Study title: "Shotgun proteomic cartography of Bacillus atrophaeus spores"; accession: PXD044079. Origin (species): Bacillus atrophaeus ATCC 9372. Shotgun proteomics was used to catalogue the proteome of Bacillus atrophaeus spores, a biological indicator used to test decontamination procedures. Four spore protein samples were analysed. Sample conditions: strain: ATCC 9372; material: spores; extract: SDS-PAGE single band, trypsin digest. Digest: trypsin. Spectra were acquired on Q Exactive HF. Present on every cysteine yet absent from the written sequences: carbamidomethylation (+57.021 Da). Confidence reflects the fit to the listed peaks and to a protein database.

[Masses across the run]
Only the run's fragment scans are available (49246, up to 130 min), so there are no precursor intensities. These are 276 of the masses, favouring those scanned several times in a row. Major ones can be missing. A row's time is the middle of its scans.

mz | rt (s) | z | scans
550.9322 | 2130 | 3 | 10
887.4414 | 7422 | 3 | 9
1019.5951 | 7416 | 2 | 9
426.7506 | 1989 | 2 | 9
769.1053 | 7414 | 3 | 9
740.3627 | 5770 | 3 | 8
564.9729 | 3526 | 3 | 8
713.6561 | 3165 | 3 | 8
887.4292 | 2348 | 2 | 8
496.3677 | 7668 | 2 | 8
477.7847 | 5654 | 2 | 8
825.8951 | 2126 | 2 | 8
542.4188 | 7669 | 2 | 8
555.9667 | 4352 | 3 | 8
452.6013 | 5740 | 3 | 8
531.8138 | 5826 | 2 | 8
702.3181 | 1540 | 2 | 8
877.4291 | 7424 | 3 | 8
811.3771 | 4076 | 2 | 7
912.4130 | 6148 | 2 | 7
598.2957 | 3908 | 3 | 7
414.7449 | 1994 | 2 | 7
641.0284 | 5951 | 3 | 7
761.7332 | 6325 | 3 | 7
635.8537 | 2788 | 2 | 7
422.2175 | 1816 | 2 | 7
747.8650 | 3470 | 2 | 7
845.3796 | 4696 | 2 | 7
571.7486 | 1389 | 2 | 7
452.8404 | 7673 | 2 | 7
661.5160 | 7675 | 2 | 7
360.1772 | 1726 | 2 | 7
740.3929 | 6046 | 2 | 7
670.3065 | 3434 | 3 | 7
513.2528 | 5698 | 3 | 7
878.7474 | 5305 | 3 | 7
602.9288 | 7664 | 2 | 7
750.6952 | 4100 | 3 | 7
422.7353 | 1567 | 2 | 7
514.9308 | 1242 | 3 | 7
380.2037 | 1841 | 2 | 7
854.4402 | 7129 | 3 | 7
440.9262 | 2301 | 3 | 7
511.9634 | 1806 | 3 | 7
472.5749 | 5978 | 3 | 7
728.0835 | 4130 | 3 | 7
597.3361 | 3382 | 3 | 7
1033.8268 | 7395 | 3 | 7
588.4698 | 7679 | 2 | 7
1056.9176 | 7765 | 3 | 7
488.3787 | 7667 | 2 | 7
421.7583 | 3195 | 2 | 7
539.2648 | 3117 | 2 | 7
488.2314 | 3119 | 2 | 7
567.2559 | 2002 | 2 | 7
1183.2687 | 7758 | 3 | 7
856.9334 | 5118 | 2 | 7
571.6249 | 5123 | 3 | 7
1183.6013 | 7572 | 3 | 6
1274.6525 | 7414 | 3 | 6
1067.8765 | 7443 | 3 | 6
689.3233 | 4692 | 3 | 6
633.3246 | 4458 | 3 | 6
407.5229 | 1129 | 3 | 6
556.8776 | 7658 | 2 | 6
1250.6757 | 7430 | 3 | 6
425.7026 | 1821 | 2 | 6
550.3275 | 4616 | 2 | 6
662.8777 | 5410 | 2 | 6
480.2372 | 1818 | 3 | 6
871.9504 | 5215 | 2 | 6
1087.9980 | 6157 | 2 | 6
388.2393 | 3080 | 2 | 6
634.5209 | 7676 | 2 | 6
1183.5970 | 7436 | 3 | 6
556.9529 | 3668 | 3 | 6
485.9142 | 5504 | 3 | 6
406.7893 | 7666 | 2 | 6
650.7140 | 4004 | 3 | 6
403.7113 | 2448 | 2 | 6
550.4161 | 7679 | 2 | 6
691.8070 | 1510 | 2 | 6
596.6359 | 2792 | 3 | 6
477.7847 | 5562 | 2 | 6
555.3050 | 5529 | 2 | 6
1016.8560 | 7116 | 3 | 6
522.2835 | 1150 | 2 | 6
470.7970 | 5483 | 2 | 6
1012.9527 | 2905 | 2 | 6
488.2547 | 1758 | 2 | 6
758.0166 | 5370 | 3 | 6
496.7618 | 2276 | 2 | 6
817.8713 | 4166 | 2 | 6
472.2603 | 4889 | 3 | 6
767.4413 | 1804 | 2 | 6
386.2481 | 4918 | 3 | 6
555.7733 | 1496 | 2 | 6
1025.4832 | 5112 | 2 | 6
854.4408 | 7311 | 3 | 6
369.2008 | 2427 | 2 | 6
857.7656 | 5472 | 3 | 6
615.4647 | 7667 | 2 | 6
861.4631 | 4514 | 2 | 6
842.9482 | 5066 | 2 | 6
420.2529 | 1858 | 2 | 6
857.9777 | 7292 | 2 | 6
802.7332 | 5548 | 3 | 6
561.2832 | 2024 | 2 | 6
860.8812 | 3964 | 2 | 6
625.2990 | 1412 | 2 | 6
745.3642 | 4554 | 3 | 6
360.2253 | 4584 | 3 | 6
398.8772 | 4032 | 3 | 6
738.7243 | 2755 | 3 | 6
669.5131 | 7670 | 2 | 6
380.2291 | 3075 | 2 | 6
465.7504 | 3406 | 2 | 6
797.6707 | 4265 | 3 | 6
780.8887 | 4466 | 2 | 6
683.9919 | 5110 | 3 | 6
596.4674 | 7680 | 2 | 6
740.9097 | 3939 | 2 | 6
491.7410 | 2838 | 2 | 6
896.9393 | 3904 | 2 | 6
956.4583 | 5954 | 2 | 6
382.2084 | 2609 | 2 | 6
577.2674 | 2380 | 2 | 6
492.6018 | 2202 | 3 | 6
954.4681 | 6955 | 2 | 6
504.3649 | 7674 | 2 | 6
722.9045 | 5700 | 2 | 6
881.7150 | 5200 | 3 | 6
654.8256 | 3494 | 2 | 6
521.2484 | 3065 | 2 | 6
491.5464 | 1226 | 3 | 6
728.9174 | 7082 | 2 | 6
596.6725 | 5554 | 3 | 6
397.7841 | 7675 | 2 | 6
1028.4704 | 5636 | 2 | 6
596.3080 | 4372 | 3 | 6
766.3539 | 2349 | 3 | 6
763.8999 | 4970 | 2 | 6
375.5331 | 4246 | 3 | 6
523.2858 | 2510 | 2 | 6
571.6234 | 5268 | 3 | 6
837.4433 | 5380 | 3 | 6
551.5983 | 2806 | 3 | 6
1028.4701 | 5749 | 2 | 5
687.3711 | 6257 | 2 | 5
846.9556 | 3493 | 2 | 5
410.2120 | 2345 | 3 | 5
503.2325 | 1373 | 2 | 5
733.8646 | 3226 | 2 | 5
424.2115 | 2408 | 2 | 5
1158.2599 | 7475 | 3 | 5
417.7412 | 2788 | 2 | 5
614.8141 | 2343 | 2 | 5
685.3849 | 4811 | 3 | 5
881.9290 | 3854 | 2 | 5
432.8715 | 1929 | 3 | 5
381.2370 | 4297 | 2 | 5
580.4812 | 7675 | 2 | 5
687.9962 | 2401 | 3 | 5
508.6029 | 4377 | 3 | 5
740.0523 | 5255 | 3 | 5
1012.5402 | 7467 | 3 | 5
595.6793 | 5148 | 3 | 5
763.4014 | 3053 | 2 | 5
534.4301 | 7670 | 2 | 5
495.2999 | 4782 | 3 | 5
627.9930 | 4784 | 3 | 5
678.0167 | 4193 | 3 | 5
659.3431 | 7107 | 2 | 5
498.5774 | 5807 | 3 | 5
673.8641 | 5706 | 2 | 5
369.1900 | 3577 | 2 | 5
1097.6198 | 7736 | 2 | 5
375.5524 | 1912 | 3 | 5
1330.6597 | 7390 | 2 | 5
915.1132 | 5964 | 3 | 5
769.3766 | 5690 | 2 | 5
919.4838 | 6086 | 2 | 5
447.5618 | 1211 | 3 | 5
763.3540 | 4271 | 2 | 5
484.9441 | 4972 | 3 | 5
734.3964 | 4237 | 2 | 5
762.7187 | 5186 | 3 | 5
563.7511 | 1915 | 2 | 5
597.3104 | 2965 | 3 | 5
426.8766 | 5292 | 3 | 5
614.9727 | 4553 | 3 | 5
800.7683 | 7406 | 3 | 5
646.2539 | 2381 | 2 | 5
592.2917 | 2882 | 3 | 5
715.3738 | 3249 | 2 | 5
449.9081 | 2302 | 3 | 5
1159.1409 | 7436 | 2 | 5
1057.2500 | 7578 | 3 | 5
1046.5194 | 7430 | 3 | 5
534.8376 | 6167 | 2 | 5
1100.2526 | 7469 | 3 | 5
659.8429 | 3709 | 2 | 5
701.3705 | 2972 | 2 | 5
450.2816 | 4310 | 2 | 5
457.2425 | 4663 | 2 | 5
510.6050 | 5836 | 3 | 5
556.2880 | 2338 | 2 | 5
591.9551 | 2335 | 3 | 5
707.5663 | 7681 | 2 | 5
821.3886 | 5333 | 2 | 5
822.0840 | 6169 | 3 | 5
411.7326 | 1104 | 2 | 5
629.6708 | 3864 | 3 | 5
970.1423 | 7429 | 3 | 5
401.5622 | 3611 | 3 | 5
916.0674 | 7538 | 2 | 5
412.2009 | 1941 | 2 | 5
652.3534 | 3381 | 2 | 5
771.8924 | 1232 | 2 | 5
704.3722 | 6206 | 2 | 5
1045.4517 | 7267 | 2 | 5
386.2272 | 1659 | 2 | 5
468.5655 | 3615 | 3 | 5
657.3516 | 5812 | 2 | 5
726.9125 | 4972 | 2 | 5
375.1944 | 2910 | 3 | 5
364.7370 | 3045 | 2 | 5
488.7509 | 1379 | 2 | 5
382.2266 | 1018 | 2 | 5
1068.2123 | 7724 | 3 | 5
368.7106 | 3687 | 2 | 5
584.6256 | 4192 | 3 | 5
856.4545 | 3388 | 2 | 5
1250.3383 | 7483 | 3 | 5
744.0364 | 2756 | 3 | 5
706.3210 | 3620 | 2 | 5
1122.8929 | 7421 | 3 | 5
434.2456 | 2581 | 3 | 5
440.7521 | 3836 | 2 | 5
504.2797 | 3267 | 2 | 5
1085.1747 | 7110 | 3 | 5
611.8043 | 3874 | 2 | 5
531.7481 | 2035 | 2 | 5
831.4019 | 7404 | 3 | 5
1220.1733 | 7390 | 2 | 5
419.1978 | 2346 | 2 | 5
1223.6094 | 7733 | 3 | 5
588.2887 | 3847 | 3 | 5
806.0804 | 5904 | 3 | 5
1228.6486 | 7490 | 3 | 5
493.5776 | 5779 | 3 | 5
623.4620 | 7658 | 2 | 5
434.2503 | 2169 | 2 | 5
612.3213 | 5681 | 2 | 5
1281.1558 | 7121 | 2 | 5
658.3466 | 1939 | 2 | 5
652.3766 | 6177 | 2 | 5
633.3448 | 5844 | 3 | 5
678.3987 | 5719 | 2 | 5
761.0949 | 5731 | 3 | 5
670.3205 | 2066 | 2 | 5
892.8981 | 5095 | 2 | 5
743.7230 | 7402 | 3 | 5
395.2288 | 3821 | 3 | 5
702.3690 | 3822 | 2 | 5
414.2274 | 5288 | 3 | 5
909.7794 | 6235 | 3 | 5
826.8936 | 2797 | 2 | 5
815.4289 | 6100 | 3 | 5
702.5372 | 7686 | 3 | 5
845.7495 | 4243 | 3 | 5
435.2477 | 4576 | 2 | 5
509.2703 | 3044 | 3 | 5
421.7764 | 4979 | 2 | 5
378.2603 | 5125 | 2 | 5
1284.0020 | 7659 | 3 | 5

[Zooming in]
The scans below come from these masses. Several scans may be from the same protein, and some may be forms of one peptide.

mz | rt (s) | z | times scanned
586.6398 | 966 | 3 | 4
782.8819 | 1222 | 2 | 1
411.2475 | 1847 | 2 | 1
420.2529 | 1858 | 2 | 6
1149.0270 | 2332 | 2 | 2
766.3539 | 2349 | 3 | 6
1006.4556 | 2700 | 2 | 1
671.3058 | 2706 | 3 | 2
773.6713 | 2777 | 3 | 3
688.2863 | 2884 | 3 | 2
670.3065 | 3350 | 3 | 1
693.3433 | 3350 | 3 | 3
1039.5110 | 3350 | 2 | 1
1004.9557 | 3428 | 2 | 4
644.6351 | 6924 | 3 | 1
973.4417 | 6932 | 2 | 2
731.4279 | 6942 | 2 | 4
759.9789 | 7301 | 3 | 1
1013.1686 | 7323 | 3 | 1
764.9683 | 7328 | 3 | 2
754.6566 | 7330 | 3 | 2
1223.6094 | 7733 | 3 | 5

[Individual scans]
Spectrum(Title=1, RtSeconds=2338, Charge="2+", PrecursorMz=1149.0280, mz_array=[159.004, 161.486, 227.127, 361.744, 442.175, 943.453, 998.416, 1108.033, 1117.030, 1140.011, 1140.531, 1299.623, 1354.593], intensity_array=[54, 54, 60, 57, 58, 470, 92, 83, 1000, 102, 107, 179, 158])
Peak labels: 943.453 [y8], 1299.623 [y11 +QID], 998.416 [b10], 1354.593 [b13 +QID], 1117.030 [precursor-CH4SO 2+], 1140.011 [precursor-H2O 2+], 1140.531 [precursor-NH3 2+]
Shortlist: {"SGKGTAM[Oxidation]AYDQIDGAPEERER": 0.60}
From: Elongation factor Tu (tuf, A0ABN3ZL50), if the peptide is right

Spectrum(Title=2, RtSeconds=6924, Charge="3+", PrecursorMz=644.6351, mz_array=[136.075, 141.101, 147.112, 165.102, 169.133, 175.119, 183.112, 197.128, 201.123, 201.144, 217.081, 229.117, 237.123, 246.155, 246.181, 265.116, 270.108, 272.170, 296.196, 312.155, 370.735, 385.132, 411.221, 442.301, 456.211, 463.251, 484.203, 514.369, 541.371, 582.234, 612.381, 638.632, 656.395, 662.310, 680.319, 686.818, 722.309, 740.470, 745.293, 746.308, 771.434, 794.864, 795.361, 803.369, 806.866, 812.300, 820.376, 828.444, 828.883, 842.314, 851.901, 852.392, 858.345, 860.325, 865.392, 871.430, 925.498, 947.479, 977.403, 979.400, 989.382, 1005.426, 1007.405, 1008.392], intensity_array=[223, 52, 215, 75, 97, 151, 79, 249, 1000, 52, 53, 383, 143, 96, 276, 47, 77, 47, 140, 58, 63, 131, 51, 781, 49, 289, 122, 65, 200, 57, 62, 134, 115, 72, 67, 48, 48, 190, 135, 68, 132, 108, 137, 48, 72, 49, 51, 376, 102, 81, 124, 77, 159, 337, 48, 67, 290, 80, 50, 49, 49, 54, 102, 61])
Peak labels: 147.112 [y1 +K], 246.181 [y2 +V], 442.301 [y4 +PV], 541.371 [y5 +V], 656.395 [y6 +D], 771.434 [y7 +D], 828.444 [y8 +G], 925.498 [y9 +P], 463.251 [y9 2+], 852.392 [y15 2+], 229.117 [b2 +DL], 582.234 [b5 +LSE[Cation:Al]], 745.293 [b6 +Y], 860.325 [b7 +D], 1007.405 [b8 +F], 411.221 [b4-H2O], 842.314 [b7-H2O], 989.382 [b8-H2O], 201.123 [a2], 979.400 [a8], 638.632 [precursor-H2O 3+], 169.133 [VP-CO internal], 197.128 [VP internal], 270.108 [PGD internal], 296.196 [VPV internal], 312.155 [DVP internal], 385.132 [PGDD internal], 484.203 [PGDDV internal], 136.075 [Y immonium]
Shortlist: {"DLLSEYDFPGDDVPVVK, carrying an aluminium ion in place of three protons (+23.958 Da) at an undetermined site": 0.90}
From: Elongation factor Tu (tuf, A0ABN3ZL50)

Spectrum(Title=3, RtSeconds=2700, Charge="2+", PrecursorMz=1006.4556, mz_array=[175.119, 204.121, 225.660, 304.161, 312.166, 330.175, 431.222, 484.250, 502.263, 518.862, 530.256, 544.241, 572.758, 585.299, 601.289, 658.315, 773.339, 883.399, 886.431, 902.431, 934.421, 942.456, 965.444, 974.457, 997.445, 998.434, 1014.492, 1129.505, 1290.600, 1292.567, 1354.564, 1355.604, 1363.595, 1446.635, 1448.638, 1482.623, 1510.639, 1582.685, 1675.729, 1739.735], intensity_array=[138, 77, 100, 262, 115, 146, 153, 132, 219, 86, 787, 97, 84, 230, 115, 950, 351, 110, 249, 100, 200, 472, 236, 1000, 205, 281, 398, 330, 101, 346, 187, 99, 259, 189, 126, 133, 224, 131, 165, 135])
Peak labels: 175.119 [y1 +R], 304.161 [y2 +E], 530.256 [y4 +PE], 601.289 [y5 +A], 658.315 [y6 +G], 773.339 [y7 +D], 886.431 [y8 +I], 1014.492 [y9 +Q], 1129.505 [y10 +D], 1292.567 [y11 +Y], 1363.595 [y12 +A], 1510.639 [y13 +M[Oxidation]], 1739.735 [y16 +GTA], 934.421 [y17 2+ +K], 330.175 [b4], 431.222 [b5 +T], 502.263 [b6 +A], 883.399 [b9 +M[Oxidation]AY], 998.434 [b10 +D], 1354.564 [b13 +QID], 1482.623 [b15 +GA], 1446.635 [y13-CH4SO], 902.431 [y17-CH4SO 2+], 312.166 [b4-H2O], 484.250 [b6-H2O], 585.299 [b7-CH4SO], 974.457 [precursor-CH4SO 2+], 997.445 [precursor-H2O 2+]
Shortlist: {"SGKGTAM[Oxidation]AYDQIDGAPEER": 0.99}
From: Elongation factor Tu (tuf, A0ABN3ZL50)

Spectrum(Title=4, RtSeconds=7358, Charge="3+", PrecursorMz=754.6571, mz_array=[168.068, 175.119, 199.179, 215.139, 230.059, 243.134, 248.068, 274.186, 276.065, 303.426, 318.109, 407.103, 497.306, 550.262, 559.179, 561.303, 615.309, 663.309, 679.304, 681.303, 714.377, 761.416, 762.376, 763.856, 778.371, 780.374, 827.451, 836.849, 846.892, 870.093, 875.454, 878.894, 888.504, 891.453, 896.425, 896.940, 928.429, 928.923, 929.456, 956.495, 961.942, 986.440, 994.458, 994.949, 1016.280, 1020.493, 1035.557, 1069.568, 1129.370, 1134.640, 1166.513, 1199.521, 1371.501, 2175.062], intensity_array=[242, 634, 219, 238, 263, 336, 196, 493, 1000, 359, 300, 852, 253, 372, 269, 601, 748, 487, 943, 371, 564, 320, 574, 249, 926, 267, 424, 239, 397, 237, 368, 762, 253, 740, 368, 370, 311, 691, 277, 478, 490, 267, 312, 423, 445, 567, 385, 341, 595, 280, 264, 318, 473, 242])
Peak labels: 175.119 [y1 +R], 274.186 [y2 +V], 550.262 [y4 +M[Oxidation]E], 679.304 [y5 +E], 778.371 [y6 +V], 891.453 [y7 +L], 1020.493 [y8 +E], 878.894 [y14 2+], 928.429 [y15 2+ +V], 276.065 [b2 +CD], 407.103 [b3 +M], 1016.280 [b8], 1129.370 [b9 +L], 1371.501 [b11 +LE], 615.309 [y5-CH4SO], 714.377 [y6-CH4SO], 956.495 [y8-CH4SO], 846.892 [y14-CH4SO 2+], 896.425 [y15-CH4SO 2+], 248.068 [a2]
Shortlist: {"CDMVDDEELLELVEM[Oxidation]EVR and a sodium ion in place of a proton (+21.982 Da), position not fixed by the fragments": 0.90}
From: Elongation factor Tu (tuf, A0ABN3ZL50)

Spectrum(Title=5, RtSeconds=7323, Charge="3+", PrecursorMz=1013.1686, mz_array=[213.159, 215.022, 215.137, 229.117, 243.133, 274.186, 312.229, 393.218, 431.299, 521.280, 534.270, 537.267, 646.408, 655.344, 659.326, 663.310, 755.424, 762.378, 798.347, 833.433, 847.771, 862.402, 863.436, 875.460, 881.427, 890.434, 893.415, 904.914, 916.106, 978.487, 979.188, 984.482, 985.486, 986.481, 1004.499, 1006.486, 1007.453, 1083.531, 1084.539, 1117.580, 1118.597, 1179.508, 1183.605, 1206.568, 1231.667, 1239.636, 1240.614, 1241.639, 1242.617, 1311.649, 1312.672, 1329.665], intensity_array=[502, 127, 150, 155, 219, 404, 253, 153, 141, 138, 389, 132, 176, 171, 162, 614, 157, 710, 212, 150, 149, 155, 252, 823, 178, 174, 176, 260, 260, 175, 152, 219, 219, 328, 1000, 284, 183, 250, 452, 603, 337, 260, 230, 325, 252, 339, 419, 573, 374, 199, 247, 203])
Peak labels: 274.186 [y2 +VR], 534.270 [y4 +ME], 663.310 [y5 +E], 762.378 [y6 +V], 875.460 [y7 +L], 1004.499 [y8 +E], 1117.580 [y9 +L], 213.159 [b2 +IV], 312.229 [b3 +V], 986.481 [y8-H2O]
Shortlist: {"IVVFLNKCDMVDDEELLELVEMEVR": 0.90}
From: Elongation factor Tu (tuf, A0ABN3ZL50)

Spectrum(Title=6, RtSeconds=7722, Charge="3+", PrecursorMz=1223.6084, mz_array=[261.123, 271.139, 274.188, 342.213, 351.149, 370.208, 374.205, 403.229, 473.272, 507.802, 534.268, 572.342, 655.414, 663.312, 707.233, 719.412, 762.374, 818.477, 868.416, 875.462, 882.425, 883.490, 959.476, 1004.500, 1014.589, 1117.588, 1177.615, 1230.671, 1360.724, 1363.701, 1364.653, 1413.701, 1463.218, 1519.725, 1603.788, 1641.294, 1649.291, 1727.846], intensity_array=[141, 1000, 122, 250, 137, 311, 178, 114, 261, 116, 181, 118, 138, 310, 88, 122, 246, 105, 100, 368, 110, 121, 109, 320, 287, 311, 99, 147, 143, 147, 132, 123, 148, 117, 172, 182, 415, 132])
Peak labels: 274.188 [y2 +VR], 403.229 [y3 +E], 534.268 [y4 +M], 663.312 [y5 +E], 762.374 [y6 +V], 875.462 [y7 +L], 1004.500 [y8 +E], 1117.588 [y9 +L], 1230.671 [y10 +L], 1603.788 [y13 +DEE], 1649.291 [y27 2+], 271.139 [b3 +NVG], 370.208 [b4 +V], 342.213 [a4], 261.123 [PY internal], 374.205 [PYI internal], 473.272 [VPYI internal], 572.342 [PYIVV internal], 719.412 [PYIVVF internal]
Shortlist: {"NVGVPYIVVFLNKCDMVDDEELLELVEMEVR as its M+2 isotope": 0.65, "NVGVPYIVVFLN[Deamidated]KCDMVDDEELLELVEMEVR as its M+1 isotope": 0.25}
Either deamidation, or the instrument picked a heavier isotope.
From: Elongation factor Tu (tuf, A0ABN3ZL50)

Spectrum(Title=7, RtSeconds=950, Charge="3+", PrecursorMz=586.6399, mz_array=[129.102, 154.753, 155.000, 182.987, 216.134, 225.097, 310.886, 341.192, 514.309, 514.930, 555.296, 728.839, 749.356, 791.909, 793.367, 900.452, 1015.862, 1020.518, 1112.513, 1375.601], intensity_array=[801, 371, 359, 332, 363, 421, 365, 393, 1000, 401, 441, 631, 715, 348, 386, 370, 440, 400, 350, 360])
Peak labels: 341.192 [y3 +HGK], 555.296 [y5 +VD], 749.356 [y7 +GH], 1020.518 [y10 +GTI], 514.930 [y15 3+], 216.134 [b2 +SK], 129.102 [y1-H2O]
Shortlist: {"SKSHANIGTIGHVDHGK": 0.90}
From: Elongation factor Tu (tuf, A0ABN3ZL50)

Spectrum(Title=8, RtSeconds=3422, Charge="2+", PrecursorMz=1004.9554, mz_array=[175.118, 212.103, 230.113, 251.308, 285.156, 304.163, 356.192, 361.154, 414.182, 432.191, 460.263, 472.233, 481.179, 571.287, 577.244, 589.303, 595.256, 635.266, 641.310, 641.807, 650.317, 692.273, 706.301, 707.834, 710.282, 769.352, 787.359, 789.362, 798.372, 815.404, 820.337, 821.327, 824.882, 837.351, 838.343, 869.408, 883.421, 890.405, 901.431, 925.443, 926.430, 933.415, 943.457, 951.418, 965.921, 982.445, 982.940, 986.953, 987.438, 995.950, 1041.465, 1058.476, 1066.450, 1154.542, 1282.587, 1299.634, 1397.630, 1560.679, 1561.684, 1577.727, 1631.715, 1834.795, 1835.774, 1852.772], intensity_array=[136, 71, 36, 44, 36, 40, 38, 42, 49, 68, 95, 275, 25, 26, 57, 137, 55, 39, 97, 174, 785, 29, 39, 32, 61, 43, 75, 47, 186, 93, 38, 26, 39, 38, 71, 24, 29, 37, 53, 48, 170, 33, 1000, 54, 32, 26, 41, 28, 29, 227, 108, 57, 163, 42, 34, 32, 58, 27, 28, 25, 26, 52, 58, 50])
Peak labels: 175.118 [y1 +R], 304.163 [y2 +E], 460.263 [y3 +R], 589.303 [y4 +E], 815.404 [y6 +PE], 943.457 [y8 +GA], 1058.476 [y9 +D], 1299.634 [y11 +QI], 650.317 [y11 2+], 707.834 [y12 2+ +D], 1577.727 [y13 +Y], 789.362 [y13 2+], 824.882 [y14 2+ +A], 890.405 [y15 2+ +M], 230.113 [b3 +GTA], 361.154 [b4 +M], 432.191 [b5 +A], 595.256 [b6 +Y], 710.282 [b7 +D], 838.343 [b8 +Q], 951.418 [b9 +I], 1066.450 [b10 +D], 1834.795 [b17], 571.287 [y4-H2O], 798.372 [y6-NH3], 869.408 [y7-NH3], 925.443 [y8-H2O], 926.430 [y8-NH3], 1041.465 [y9-NH3], 1154.542 [y10-NH3], 1282.587 [y11-NH3], 641.310 [y11-H2O 2+], 641.807 [y11-NH3 2+], 1397.630 [y12-NH3], 1560.679 [y13-NH3], 1631.715 [y14-NH3], 212.103 [b3-H2O], 414.182 [b5-H2O], 577.244 [b6-H2O], 692.273 [b7-H2O], 820.337 [b8-H2O], 933.415 [b9-H2O], 995.950 [precursor-H2O 2+], 481.179 [MAYD internal], 1561.684 [y13-NH3 isotope]
Shortlist: {"GTAMAYDQIDGAPEERER": 0.99}
From: Elongation factor Tu (tuf, A0ABN3ZL50)

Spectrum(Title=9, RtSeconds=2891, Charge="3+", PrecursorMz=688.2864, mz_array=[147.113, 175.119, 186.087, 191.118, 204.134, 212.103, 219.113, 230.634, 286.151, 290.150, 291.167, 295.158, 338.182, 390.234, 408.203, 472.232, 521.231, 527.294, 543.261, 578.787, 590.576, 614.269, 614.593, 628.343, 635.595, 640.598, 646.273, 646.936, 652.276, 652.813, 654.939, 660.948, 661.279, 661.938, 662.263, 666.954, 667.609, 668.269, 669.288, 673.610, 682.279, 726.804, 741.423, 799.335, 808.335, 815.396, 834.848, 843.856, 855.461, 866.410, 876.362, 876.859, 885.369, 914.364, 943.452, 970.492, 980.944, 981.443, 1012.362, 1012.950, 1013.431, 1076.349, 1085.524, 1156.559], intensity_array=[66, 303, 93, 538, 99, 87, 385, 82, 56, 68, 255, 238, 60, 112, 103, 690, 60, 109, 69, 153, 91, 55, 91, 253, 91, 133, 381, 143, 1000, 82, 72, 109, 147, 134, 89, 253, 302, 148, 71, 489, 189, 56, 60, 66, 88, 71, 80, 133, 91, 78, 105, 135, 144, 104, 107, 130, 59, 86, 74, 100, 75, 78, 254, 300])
Peak labels: 175.119 [y1 +R], 230.634 [y3 2+ +RE], 295.158 [y4 2+ +E], 815.396 [y6 +PE], 408.203 [y6 2+], 943.452 [y8 +GA], 472.232 [y8 2+], 726.804 [y12 2+], 808.335 [y13 2+ +Y], 843.856 [y14 2+ +A], 635.595 [y16 3+ +AM[Oxidation]], 286.151 [y2-H2O], 521.231 [y9-NH3 2+], 799.335 [y13-H2O 2+], 834.848 [y14-H2O 2+], 212.103 [b3-H2O], 666.954 [precursor-CH4SO 3+], 682.279 [precursor-H2O 3+]
Shortlist: {"GTAM[Oxidation]AYDQIDGAPEERER with a calcium ion in place of two protons (+37.947 Da); the site is not settled": 0.40}
From: Elongation factor Tu (tuf, A0ABN3ZL50), if the peptide is right

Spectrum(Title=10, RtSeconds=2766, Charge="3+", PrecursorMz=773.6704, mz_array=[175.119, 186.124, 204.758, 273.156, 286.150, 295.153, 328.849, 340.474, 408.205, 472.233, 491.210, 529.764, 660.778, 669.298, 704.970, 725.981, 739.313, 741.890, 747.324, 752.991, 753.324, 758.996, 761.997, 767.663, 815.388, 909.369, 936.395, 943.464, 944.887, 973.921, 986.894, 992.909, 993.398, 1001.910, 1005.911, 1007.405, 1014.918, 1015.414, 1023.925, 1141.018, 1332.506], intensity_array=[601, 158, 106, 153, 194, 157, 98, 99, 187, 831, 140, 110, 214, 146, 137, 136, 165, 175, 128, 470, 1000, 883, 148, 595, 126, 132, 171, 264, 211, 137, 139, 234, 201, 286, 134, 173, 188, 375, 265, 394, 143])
Peak labels: 175.119 [y1 +R], 295.153 [y4 2+ +ERE], 815.388 [y6 +PE], 408.205 [y6 2+], 943.464 [y8 +GA], 472.233 [y8 2+], 669.298 [y11 2+ +QID[Cation:Ca]], 909.369 [y15 2+], 944.887 [y16 2+ +A], 1023.925 [y18 2+ +GT], 273.156 [b3 +SGK], 286.150 [y2-H2O], 660.778 [y11-NH3 2+], 936.395 [y16-NH3 2+], 986.894 [y17-NH3 2+], 1014.918 [y18-H2O 2+], 1015.414 [y18-NH3 2+], 767.663 [precursor-H2O 3+], 186.124 [GK internal]
Shortlist: {"SGKGTAMAYDQIDGAPEERER and a calcium ion in place of two protons (+37.947 Da), position not fixed by the fragments": 0.40}
From: Elongation factor Tu (tuf, A0ABN3ZL50), if the peptide is right

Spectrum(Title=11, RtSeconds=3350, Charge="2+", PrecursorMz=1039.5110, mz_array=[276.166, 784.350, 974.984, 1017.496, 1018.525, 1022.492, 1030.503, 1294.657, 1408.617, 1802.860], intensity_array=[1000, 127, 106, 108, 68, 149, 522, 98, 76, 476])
Peak labels: 276.166 [y2 +TR], 784.350 [y6], 1408.617 [y12], 974.984 [y17 2+], 1294.657 [b12], 1802.860 [b16], 1030.503 [precursor-H2O 2+]
Shortlist: {"ERGITISTAHVEYETDTR": 0.60}
From: Elongation factor Tu (tuf, A0ABN3ZL50), if the peptide is right

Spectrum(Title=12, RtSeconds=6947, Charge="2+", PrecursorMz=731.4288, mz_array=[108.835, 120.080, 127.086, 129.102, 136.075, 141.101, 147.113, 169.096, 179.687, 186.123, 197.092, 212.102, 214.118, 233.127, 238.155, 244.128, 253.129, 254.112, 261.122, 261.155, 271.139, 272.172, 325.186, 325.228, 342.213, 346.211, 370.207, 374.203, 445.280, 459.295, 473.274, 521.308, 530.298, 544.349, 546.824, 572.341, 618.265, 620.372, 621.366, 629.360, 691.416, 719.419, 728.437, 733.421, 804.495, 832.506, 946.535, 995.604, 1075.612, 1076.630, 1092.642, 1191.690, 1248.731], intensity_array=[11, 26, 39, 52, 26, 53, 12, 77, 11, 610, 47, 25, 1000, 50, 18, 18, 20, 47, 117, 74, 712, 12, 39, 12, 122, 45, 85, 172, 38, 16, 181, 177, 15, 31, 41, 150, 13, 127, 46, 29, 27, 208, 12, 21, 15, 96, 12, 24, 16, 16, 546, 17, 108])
Peak labels: 147.113 [y1 +K], 261.155 [y2 +N], 521.308 [y4 +FL], 620.372 [y5 +V], 1092.642 [y9], 546.824 [y9 2+], 1248.731 [y11 +GV], 214.118 [b2 +NV], 271.139 [b3 +G], 370.207 [b4 +V], 129.102 [y1-H2O], 244.128 [y2-NH3], 1075.612 [y9-NH3], 197.092 [b2-NH3], 253.129 [b3-H2O], 254.112 [b3-NH3], 186.123 [a2], 342.213 [a4], 233.127 [PY-CO internal], 261.122 [PY internal], 346.211 [VVF internal], 374.203 [PYI internal], 459.295 [IVVF internal], 473.274 [VPYI internal], 572.341 [PYIVV internal], 120.080 [F immonium], 136.075 [Y immonium]
Shortlist: {"NVGVPYIVVFLNK": 0.99}
From: Elongation factor Tu (tuf, A0ABN3ZL50)

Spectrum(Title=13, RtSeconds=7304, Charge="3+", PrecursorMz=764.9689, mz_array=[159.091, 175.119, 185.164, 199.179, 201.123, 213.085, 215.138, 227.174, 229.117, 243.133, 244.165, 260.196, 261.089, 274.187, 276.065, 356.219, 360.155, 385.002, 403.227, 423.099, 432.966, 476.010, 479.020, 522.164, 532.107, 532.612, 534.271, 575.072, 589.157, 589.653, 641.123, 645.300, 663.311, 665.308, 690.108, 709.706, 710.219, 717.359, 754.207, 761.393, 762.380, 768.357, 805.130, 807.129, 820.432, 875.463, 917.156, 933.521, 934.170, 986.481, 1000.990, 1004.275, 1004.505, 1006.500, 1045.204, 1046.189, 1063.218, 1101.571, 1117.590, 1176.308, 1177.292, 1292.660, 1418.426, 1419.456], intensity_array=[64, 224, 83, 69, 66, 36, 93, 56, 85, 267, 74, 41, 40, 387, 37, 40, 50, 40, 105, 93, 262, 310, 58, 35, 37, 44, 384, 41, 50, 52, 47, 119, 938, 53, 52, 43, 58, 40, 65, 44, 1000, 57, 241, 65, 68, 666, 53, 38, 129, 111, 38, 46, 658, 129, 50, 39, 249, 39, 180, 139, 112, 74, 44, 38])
Against scan 4, this peptide measures about 30.94 Da heavier. The peaks in common include that scan's b2, y1 and y2.
Peak labels: 175.119 [y1 +R], 274.187 [y2 +V], 403.227 [y3 +E], 534.271 [y4 +M], 663.311 [y5 +E], 762.380 [y6 +V], 875.463 [y7 +L], 1004.505 [y8 +E], 1117.590 [y9 +L], 276.065 [b2 +CD], 423.099 [b3 +M[Oxidation]], 522.164 [b4 +V], 690.108 [b5 +D[Cation:Fe]], 805.130 [b6 +D], 934.170 [b7 +E], 1063.218 [b8 +E], 1176.308 [b9 +L], 1418.426 [b11 +LE], 645.300 [y5-H2O], 1045.204 [b8-H2O], 199.179 [LL-CO internal], 201.123 [VE-CO internal], 215.138 [EL-CO internal], 227.174 [LL internal], 229.117 [VE internal], 243.133 [EL internal], 261.089 [EM internal], 356.219 [ELL internal], 360.155 [VEM internal]
Shortlist: {"CDM[Oxidation]VDDEELLELVEMEVR with an iron(III) ion in place of three protons (+52.911 Da) (unlocalised)": 0.90}
From: Elongation factor Tu (tuf, A0ABN3ZL50)

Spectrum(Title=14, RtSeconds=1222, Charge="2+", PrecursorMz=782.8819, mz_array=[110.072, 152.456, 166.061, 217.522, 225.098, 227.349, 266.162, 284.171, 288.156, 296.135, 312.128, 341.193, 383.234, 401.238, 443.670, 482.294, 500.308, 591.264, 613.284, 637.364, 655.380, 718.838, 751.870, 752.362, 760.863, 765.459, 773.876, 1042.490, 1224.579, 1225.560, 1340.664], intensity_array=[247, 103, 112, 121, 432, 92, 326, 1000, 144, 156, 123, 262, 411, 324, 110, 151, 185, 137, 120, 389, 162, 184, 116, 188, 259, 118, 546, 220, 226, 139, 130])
Peak labels: 341.193 [y3 +HGK], 1340.664 [y13], 225.098 [b2 +SH], 296.135 [b3 +A], 1224.579 [b12], 773.876 [precursor-H2O 2+], 110.072 [H immonium]
Shortlist: {"SHANIGTIGHVDHGK with a sodium ion in place of a proton (+21.982 Da); the site is not settled": 0.40}
From: Elongation factor Tu (tuf, A0ABN3ZL50), if the peptide is right

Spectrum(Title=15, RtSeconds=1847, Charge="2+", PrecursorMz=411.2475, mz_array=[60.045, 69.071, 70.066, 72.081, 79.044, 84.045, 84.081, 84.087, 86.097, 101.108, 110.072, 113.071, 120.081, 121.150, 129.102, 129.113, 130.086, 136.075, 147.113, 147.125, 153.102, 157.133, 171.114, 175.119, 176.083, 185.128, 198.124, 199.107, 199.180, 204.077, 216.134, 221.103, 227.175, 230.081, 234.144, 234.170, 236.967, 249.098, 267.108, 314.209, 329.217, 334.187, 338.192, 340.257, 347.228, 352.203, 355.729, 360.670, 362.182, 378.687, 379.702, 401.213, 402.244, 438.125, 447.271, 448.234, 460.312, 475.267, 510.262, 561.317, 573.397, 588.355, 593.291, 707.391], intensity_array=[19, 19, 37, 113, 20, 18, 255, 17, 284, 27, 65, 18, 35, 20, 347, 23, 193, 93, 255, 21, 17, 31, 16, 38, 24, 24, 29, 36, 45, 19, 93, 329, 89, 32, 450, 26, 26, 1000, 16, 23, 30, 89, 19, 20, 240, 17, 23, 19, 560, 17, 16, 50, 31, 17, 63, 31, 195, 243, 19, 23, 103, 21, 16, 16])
Peak labels: 147.113 [y1 +K], 234.144 [y2 +S], 347.228 [y3 +L], 460.312 [y4 +L], 573.397 [y5 +I], 355.729 [y6 2+ +H], 249.098 [b2 +[Glu->pyro-Glu]-EH], 362.182 [b3 +I], 475.267 [b4 +L], 588.355 [b5 +L], 338.192 [b6 2+ +S], 129.102 [y1-H2O], 130.086 [y1-NH3], 216.134 [y2-H2O], 329.217 [y3-H2O], 84.045 [a1], 221.103 [a2], 334.187 [a3], 447.271 [a4], 402.244 [precursor-H2O 2+], 199.180 [IL-CO internal], 227.175 [IL internal], 314.209 [LLS internal], 340.257 [ILL internal], 60.045 [S immonium], 84.081 [K-NH3 immonium], 86.097 [L/I immonium], 101.108 [K immonium], 110.072 [H immonium]
Shortlist: {"[Glu->pyro-Glu]-EHILLSK": 0.90}
From: Elongation factor Tu (tuf, A0ABN3ZL50)

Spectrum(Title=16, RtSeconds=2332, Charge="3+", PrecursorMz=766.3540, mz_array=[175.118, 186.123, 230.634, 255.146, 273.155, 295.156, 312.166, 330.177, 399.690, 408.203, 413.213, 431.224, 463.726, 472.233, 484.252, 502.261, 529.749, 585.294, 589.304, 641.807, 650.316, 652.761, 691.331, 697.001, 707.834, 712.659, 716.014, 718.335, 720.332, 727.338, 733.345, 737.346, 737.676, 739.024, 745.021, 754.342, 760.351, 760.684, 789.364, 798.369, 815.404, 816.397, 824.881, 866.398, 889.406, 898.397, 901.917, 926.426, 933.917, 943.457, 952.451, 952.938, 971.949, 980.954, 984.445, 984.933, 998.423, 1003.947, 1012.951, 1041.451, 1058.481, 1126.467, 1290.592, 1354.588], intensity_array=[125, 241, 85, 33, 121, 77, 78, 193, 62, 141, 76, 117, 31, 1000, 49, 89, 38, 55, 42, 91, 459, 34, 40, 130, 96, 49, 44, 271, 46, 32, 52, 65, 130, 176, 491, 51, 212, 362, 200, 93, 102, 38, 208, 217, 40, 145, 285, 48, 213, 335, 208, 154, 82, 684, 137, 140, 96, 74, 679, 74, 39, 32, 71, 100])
Compared with scan 3, the neutral mass is about 285.14 Da heavier. The peaks in common include that scan's b4, b5, b6, b10, b13 and y1. Shifted by that mass: scan 3's y2 to 589.304 (y4 here), y4 to 815.404 (y6 here), y6 to 943.457 (y8 here), y7 to 1058.481 (y9 here).
Peak labels: 175.118 [y1 +R], 230.634 [y3 2+ +RE], 589.304 [y4 +E], 295.156 [y4 2+], 815.404 [y6 +PE], 408.203 [y6 2+], 943.457 [y8 +GA], 472.233 [y8 2+], 1058.481 [y9 +D], 529.749 [y9 2+], 650.316 [y11 2+ +QI], 707.834 [y12 2+ +D], 789.364 [y13 2+ +Y], 824.881 [y14 2+ +A], 898.397 [y15 2+ +M[Oxidation]], 933.917 [y16 2+ +A], 984.445 [y17 2+ +T], 1012.951 [y18 2+ +G], 718.335 [y19 3+ +K], 737.346 [y20 3+ +G], 273.155 [b3 +SGK], 330.177 [b4 +G], 431.224 [b5 +T], 502.261 [b6 +A], 720.332 [b8 +M[Oxidation]A], 998.423 [b10 +YD], 1354.588 [b13 +QID], 798.369 [y6-NH3], 399.690 [y6-NH3 2+], 926.426 [y8-NH3], 1041.451 [y9-NH3], 641.807 [y11-NH3 2+], 866.398 [y15-CH4SO 2+], 901.917 [y16-CH4SO 2+], 980.954 [y18-CH4SO 2+], 1003.947 [y18-H2O 2+], 255.146 [b3-H2O], 312.166 [b4-H2O], 413.213 [b5-H2O], 484.252 [b6-H2O], 585.294 [b7-CH4SO], 1290.592 [b13-CH4SO], 745.021 [precursor-CH4SO 3+], 760.351 [precursor-H2O 3+], 760.684 [precursor-NH3 3+], 186.123 [GK internal], 737.676 [y20 3+ isotope]
Shortlist: {"SGKGTAM[Oxidation]AYDQIDGAPEERER": 0.99}
From: Elongation factor Tu (tuf, A0ABN3ZL50)

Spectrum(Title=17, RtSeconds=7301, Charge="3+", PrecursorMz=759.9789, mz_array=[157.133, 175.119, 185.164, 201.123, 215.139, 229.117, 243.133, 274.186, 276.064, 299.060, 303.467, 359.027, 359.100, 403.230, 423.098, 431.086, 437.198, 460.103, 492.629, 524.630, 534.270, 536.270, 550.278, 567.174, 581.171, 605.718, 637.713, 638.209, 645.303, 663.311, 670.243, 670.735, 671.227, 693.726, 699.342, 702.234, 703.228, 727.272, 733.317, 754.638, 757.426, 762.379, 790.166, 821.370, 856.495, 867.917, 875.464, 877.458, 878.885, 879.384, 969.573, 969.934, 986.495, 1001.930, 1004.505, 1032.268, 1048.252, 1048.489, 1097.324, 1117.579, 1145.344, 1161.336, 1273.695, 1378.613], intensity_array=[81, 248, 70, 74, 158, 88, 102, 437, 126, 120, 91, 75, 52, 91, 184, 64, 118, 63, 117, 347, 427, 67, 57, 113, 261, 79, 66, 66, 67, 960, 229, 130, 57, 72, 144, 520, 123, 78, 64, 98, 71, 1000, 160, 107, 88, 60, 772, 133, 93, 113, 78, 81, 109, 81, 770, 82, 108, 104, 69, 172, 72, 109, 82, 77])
Compared with scan 13, the neutral mass is about 14.97 Da lighter. Recurring here: scan 13's y2, y3, y4, y5, y6, y7, y8 and y9. Moved by the same mass: scan 13's b6 to 790.166, b8 to 1048.252, b9 to 1161.336.
Peak labels: 175.119 [y1 +R], 274.186 [y2 +V], 403.230 [y3 +E], 534.270 [y4 +M], 663.311 [y5 +E], 762.379 [y6 +V], 875.464 [y7 +L], 1004.505 [y8 +E], 1117.579 [y9 +L], 821.370 [y13 2+], 878.885 [y14 2+ +D], 1001.930 [y16 2+ +M[Oxidation]V], 276.064 [b2 +CD], 423.098 [b3 +M[Oxidation]], 790.166 [b6 +VDD[Cation:Ca]], 1048.252 [b8 +EE], 1161.336 [b9 +L], 645.303 [y5-H2O], 986.495 [y8-H2O], 969.934 [y16-CH4SO 2+], 359.100 [b3-CH4SO], 201.123 [VE-CO internal], 215.139 [EL-CO internal], 229.117 [VE internal], 243.133 [EL internal], 879.384 [y14 2+ isotope]
Shortlist: {"CDM[Oxidation]VDDEELLELVEMEVR plus a calcium ion in place of two protons (+37.947 Da), site not determined": 0.90}
From: Elongation factor Tu (tuf, A0ABN3ZL50)

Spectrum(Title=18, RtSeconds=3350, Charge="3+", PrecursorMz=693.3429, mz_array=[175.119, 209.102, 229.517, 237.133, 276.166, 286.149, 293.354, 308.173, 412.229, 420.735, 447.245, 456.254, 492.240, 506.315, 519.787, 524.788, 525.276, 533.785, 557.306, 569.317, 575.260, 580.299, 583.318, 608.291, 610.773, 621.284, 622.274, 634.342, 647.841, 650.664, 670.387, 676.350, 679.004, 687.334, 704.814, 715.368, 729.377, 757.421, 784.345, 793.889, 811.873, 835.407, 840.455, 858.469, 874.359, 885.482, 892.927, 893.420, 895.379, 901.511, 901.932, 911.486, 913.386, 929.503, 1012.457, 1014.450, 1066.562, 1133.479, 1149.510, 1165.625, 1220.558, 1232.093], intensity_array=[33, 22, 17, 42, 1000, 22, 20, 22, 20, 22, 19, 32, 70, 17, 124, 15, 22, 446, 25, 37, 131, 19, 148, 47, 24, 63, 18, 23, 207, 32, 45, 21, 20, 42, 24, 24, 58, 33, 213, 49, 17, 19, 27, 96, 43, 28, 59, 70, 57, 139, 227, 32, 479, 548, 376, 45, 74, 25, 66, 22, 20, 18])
Peak labels: 175.119 [y1 +R], 276.166 [y2 +T], 492.240 [y4 +TD], 621.284 [y5 +E], 784.345 [y6 +Y], 913.386 [y7 +E], 1012.457 [y8 +V], 1149.510 [y9 +H], 575.260 [y9 2+], 1220.558 [y10 +A], 610.773 [y10 2+], 704.814 [y12 2+ +ST], 811.873 [y14 2+ +TI], 286.149 [b2 +ER], 456.254 [b4 +GI], 557.306 [b5 +T], 670.387 [b6 +I], 757.421 [b7 +S], 858.469 [b8 +T], 929.503 [b9 +A], 1066.562 [b10 +H], 533.785 [b10 2+], 1165.625 [b11 +V], 583.318 [b11 2+], 647.841 [b12 2+ +E], 729.377 [b13 2+ +Y], 793.889 [b14 2+ +E], 901.932 [b16 2+ +TD], 895.379 [y7-H2O], 840.455 [b8-H2O], 420.735 [b8-H2O 2+], 911.486 [b9-H2O], 524.788 [b10-H2O 2+], 525.276 [b10-NH3 2+], 835.407 [b15-H2O 2+], 892.927 [b16-H2O 2+], 893.420 [b16-NH3 2+], 901.511 [a9], 687.334 [precursor-H2O 3+], 209.102 [AH internal], 237.133 [HV internal], 308.173 [AHV internal]
Shortlist: {"ERGITISTAHVEYETDTR": 0.99}
From: Elongation factor Tu (tuf, A0ABN3ZL50)

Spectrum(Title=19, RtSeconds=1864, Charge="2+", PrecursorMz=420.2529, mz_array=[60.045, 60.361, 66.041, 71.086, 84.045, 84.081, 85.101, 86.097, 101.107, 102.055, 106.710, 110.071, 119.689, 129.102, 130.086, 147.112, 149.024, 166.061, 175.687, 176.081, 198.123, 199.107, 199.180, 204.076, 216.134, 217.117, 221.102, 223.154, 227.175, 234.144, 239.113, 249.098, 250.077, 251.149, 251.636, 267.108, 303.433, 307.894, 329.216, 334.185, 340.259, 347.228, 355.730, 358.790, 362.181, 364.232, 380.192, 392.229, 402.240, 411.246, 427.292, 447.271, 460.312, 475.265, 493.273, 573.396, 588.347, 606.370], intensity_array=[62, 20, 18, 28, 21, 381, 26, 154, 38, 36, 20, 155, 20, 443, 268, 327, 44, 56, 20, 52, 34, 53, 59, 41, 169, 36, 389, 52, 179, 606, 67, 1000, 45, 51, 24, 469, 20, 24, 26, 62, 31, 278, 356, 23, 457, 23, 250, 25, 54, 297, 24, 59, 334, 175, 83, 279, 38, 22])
Relative to scan 15, this peptide measures about 18.01 Da heavier. Recurring here: scan 15's y1, y2, y3, y4, y5 and y6 2+. Shifted by that mass: that scan's b2 to 267.108, b3 to 380.192, b4 to 493.273.
Peak labels: 147.112 [y1 +K], 234.144 [y2 +S], 347.228 [y3 +L], 460.312 [y4 +L], 573.396 [y5 +I], 355.730 [y6 2+ +H], 267.108 [b2 +EH], 380.192 [b3 +I], 493.273 [b4 +L], 129.102 [y1-H2O], 130.086 [y1-NH3], 216.134 [y2-H2O], 217.117 [y2-NH3], 329.216 [y3-H2O], 249.098 [b2-H2O], 362.181 [b3-H2O], 475.265 [b4-H2O], 588.347 [b5-H2O], 102.055 [a1], 239.113 [a2], 411.246 [precursor-H2O 2+], 199.180 [IL-CO internal], 223.154 [HI-CO internal], 227.175 [IL internal], 251.149 [HI internal], 340.259 [ILL internal], 364.232 [HIL internal], 427.292 [ILLS internal], 60.045 [S immonium], 84.045 [E-H2O immonium], 84.081 [K-NH3 immonium], 86.097 [L/I immonium], 101.107 [K immonium], 110.071 [H immonium]
Shortlist: {"EHILLSK": 0.99}
From: Elongation factor Tu (tuf, A0ABN3ZL50)

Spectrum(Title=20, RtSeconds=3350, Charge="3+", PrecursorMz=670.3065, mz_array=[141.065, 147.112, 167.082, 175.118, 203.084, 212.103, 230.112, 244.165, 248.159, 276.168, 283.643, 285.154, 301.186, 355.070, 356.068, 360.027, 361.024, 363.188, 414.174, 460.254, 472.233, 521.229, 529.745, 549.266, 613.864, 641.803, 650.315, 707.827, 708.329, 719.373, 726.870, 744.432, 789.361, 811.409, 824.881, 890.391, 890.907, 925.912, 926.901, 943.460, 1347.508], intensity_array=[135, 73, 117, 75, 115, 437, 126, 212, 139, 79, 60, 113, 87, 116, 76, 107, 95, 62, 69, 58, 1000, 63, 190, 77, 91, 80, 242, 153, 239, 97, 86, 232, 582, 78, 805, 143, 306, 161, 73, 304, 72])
Same neutral mass as scan 8, in a different charge state. Recurring here: scan 8's y1, y3, y8, y11 2+, y12 2+, y13 2+, y14 2+ and y15 2+.
Peak labels: 175.118 [y1 +R], 460.254 [y3 +RE], 943.460 [y8], 472.233 [y8 2+], 529.745 [y9 2+ +D], 650.315 [y11 2+ +QI], 707.827 [y12 2+ +D], 789.361 [y13 2+ +Y], 824.881 [y14 2+ +A], 890.391 [y15 2+ +M], 925.912 [y16 2+ +A], 230.112 [b3 +GTA], 521.229 [y9-NH3 2+], 641.803 [y11-NH3 2+], 141.065 [b2-H2O], 212.103 [b3-H2O], 414.174 [b5-H2O], 203.084 [AM internal], 708.329 [y12 2+ isotope]
Shortlist: {"GTAMAYDQIDGAPEERER": 0.99}
From: Elongation factor Tu (tuf, A0ABN3ZL50)

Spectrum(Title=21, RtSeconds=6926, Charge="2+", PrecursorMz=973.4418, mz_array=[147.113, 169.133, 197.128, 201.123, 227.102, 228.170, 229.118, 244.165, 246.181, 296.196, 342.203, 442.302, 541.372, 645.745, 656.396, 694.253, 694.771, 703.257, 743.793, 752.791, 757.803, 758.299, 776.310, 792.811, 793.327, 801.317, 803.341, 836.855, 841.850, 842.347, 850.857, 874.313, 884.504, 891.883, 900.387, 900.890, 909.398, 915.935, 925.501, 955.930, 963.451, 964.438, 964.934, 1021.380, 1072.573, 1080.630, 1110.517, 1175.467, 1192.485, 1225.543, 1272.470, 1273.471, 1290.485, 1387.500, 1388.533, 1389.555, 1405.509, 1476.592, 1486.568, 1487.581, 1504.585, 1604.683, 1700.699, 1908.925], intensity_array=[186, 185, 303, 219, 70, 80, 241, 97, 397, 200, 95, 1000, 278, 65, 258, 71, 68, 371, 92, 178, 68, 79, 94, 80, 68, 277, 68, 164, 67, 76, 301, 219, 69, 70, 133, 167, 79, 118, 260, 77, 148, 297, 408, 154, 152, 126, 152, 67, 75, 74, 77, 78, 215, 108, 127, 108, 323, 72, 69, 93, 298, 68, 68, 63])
Against scan 2, the neutral mass is about 13.99 Da heavier. Shared peaks include scan 2's b2, y1, y2, y4, y5, y6 and y9. Moved by the same mass: that scan's b7 to 874.313, b8 to 1021.380.
Peak labels: 147.113 [y1 +K], 246.181 [y2 +V], 442.302 [y4 +PV], 541.372 [y5 +V], 656.396 [y6 +D], 925.501 [y9 +PGD], 1072.573 [y10 +F], 1604.683 [y14], 915.935 [y16 2+ +LL], 229.118 [b2 +DL], 342.203 [b3 +L], 874.313 [b7], 1021.380 [b8 +F], 1175.467 [b10 +PG], 1290.485 [b11 +D], 1405.509 [b12 +D], 1504.585 [b13 +V], 1700.699 [b15 +PV], 228.170 [y2-H2O], 1272.470 [b11-H2O], 1387.500 [b12-H2O], 1486.568 [b13-H2O], 201.123 [a2], 1476.592 [a13], 964.438 [precursor-H2O 2+], 964.934 [precursor-NH3 2+], 169.133 [VP-CO internal], 197.128 [VP internal], 296.196 [VPV internal], 1273.471 [b11-H2O isotope], 1487.581 [b13-H2O isotope]
Shortlist: {"DLLSEYDFPGDDVPVVK, carrying a calcium ion in place of two protons (+37.947 Da) at an undetermined site": 0.90}
From: Elongation factor Tu (tuf, A0ABN3ZL50)

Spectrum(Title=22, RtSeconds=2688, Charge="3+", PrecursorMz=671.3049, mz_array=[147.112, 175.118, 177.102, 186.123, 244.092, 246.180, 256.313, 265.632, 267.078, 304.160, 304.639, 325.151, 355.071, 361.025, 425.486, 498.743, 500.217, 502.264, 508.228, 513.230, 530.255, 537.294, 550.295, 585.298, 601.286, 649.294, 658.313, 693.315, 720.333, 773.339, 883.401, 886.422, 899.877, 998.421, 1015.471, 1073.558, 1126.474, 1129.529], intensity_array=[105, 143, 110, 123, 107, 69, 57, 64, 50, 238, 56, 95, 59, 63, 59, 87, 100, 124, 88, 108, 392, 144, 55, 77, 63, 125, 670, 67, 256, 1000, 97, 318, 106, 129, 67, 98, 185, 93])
Same neutral mass as scan 3, in a different charge state and at about the same time. Recurring here: scan 3's b10, y1, y2, y4, y5, y6, y7 and y8.
Peak labels: 175.118 [y1 +R], 304.160 [y2 +E], 530.255 [y4 +PE], 265.632 [y4 2+], 601.286 [y5 +A], 658.313 [y6 +G], 773.339 [y7 +D], 886.422 [y8 +I], 502.264 [b6], 649.294 [b7 +M[Oxidation]], 325.151 [b7 2+], 720.333 [b8 +A], 883.401 [b9 +Y], 998.421 [b10 +D], 1126.474 [b11 +Q], 513.230 [y4-NH3], 498.743 [y9-H2O 2+], 585.298 [b7-CH4SO], 186.123 [GK internal], 244.092 [DQ internal]
Shortlist: {"SGKGTAM[Oxidation]AYDQIDGAPEER": 0.99}
From: Elongation factor Tu (tuf, A0ABN3ZL50)

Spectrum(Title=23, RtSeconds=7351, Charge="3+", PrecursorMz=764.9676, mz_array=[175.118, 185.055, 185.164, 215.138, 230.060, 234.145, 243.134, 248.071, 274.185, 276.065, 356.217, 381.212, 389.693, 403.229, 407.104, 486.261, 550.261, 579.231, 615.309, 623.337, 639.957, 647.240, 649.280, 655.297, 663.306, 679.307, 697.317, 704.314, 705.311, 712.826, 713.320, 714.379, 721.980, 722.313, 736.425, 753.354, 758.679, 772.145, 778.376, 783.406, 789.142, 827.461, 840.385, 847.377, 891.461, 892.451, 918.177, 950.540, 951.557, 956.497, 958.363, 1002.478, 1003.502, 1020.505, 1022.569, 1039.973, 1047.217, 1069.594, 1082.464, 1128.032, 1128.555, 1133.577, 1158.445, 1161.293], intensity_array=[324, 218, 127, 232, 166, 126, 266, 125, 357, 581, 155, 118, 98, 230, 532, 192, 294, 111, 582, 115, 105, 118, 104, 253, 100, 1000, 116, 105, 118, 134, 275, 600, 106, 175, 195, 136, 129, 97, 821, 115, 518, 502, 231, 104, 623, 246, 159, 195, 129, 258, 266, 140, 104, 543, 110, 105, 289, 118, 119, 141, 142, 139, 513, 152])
The same precursor as scan 13. A modification may sit on another residue here, which would move the fragments between the two sites. The peaks in common include scan 13's b2, y1, y2 and y3.
Peak labels: 175.118 [y1 +R], 274.185 [y2 +V], 403.229 [y3 +E], 550.261 [y4 +M[Oxidation]], 679.307 [y5 +E], 778.376 [y6 +V], 389.693 [y6 2+], 891.461 [y7 +L], 1020.505 [y8 +E], 1133.577 [y9 +L], 276.065 [b2 +CD], 407.104 [b3 +M], 789.142 [b6 +VD[Cation:Fe]D], 918.177 [b7 +E], 1047.217 [b8 +E], 615.309 [y5-CH4SO], 714.379 [y6-CH4SO], 827.461 [y7-CH4SO], 956.497 [y8-CH4SO], 1002.478 [y8-H2O], 1069.594 [y9-CH4SO], 248.071 [a2], 215.138 [EL-CO internal], 243.134 [EL internal], 356.217 [ELL internal]
Shortlist: {"CDMVDDEELLELVEM[Oxidation]EVR, carrying an iron(III) ion in place of three protons (+52.911 Da) at an undetermined site": 0.90}
From: Elongation factor Tu (tuf, A0ABN3ZL50)

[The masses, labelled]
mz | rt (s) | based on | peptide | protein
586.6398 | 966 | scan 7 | SKSHANIGTIGHVDHGK | tuf
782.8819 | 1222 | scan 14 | SHANIGTIGHVDHGK and a sodium ion in place of a proton (+21.982 Da), position not fixed by the fragments (only a guess) | tuf, if the peptide is right
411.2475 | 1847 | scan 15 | [Glu->pyro-Glu]-EHILLSK | tuf
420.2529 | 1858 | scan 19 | EHILLSK | tuf
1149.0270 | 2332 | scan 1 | SGKGTAM[Oxidation]AYDQIDGAPEERER (uncertain) | tuf, if the peptide is right
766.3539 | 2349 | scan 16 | SGKGTAM[Oxidation]AYDQIDGAPEERER | tuf
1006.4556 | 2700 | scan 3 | SGKGTAM[Oxidation]AYDQIDGAPEER | tuf
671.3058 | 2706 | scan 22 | SGKGTAM[Oxidation]AYDQIDGAPEER | tuf
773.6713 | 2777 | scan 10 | SGKGTAMAYDQIDGAPEERER + a calcium ion in place of two protons (+37.947 Da) (site open) (only a guess) | tuf, if the peptide is right
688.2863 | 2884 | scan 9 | GTAM[Oxidation]AYDQIDGAPEERER and a calcium ion in place of two protons (+37.947 Da), position not fixed by the fragments (only a guess) | tuf, if the peptide is right
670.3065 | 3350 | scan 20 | GTAMAYDQIDGAPEERER | tuf
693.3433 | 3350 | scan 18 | ERGITISTAHVEYETDTR | tuf
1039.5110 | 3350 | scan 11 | ERGITISTAHVEYETDTR (uncertain) | tuf, if the peptide is right
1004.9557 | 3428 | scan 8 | GTAMAYDQIDGAPEERER | tuf
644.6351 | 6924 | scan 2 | DLLSEYDFPGDDVPVVK with an aluminium ion in place of three protons (+23.958 Da) (unlocalised) | tuf
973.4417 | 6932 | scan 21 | DLLSEYDFPGDDVPVVK, carrying a calcium ion in place of two protons (+37.947 Da) at an undetermined site | tuf
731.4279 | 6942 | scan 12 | NVGVPYIVVFLNK | tuf
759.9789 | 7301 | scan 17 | CDM[Oxidation]VDDEELLELVEMEVR + a calcium ion in place of two protons (+37.947 Da) (site open) | tuf
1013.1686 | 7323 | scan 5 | IVVFLNKCDMVDDEELLELVEMEVR | tuf
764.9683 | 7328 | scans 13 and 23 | CDM[Oxidation]VDDEELLELVEMEVR, carrying an iron(III) ion in place of three protons (+52.911 Da) at an undetermined site | tuf
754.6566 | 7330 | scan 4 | CDMVDDEELLELVEM[Oxidation]EVR plus a sodium ion in place of a proton (+21.982 Da), site not determined | tuf
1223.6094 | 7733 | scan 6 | NVGVPYIVVFLNKCDMVDDEELLELVEMEVR as its M+2 isotope (uncertain) | tuf

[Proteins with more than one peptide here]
- Scans 2, 3, 4, 5, 6, 7, 8, 12, 13, 15, 16, 17, 18, 19, 20, 21, 22 and 23: 11 peptides of Elongation factor Tu (tuf, A0ABN3ZL50). These scans cover residues 9-25, 40-76 and 119-173 of its 396 residues. Scans 1, 9, 10, 11 and 14 may belong here too.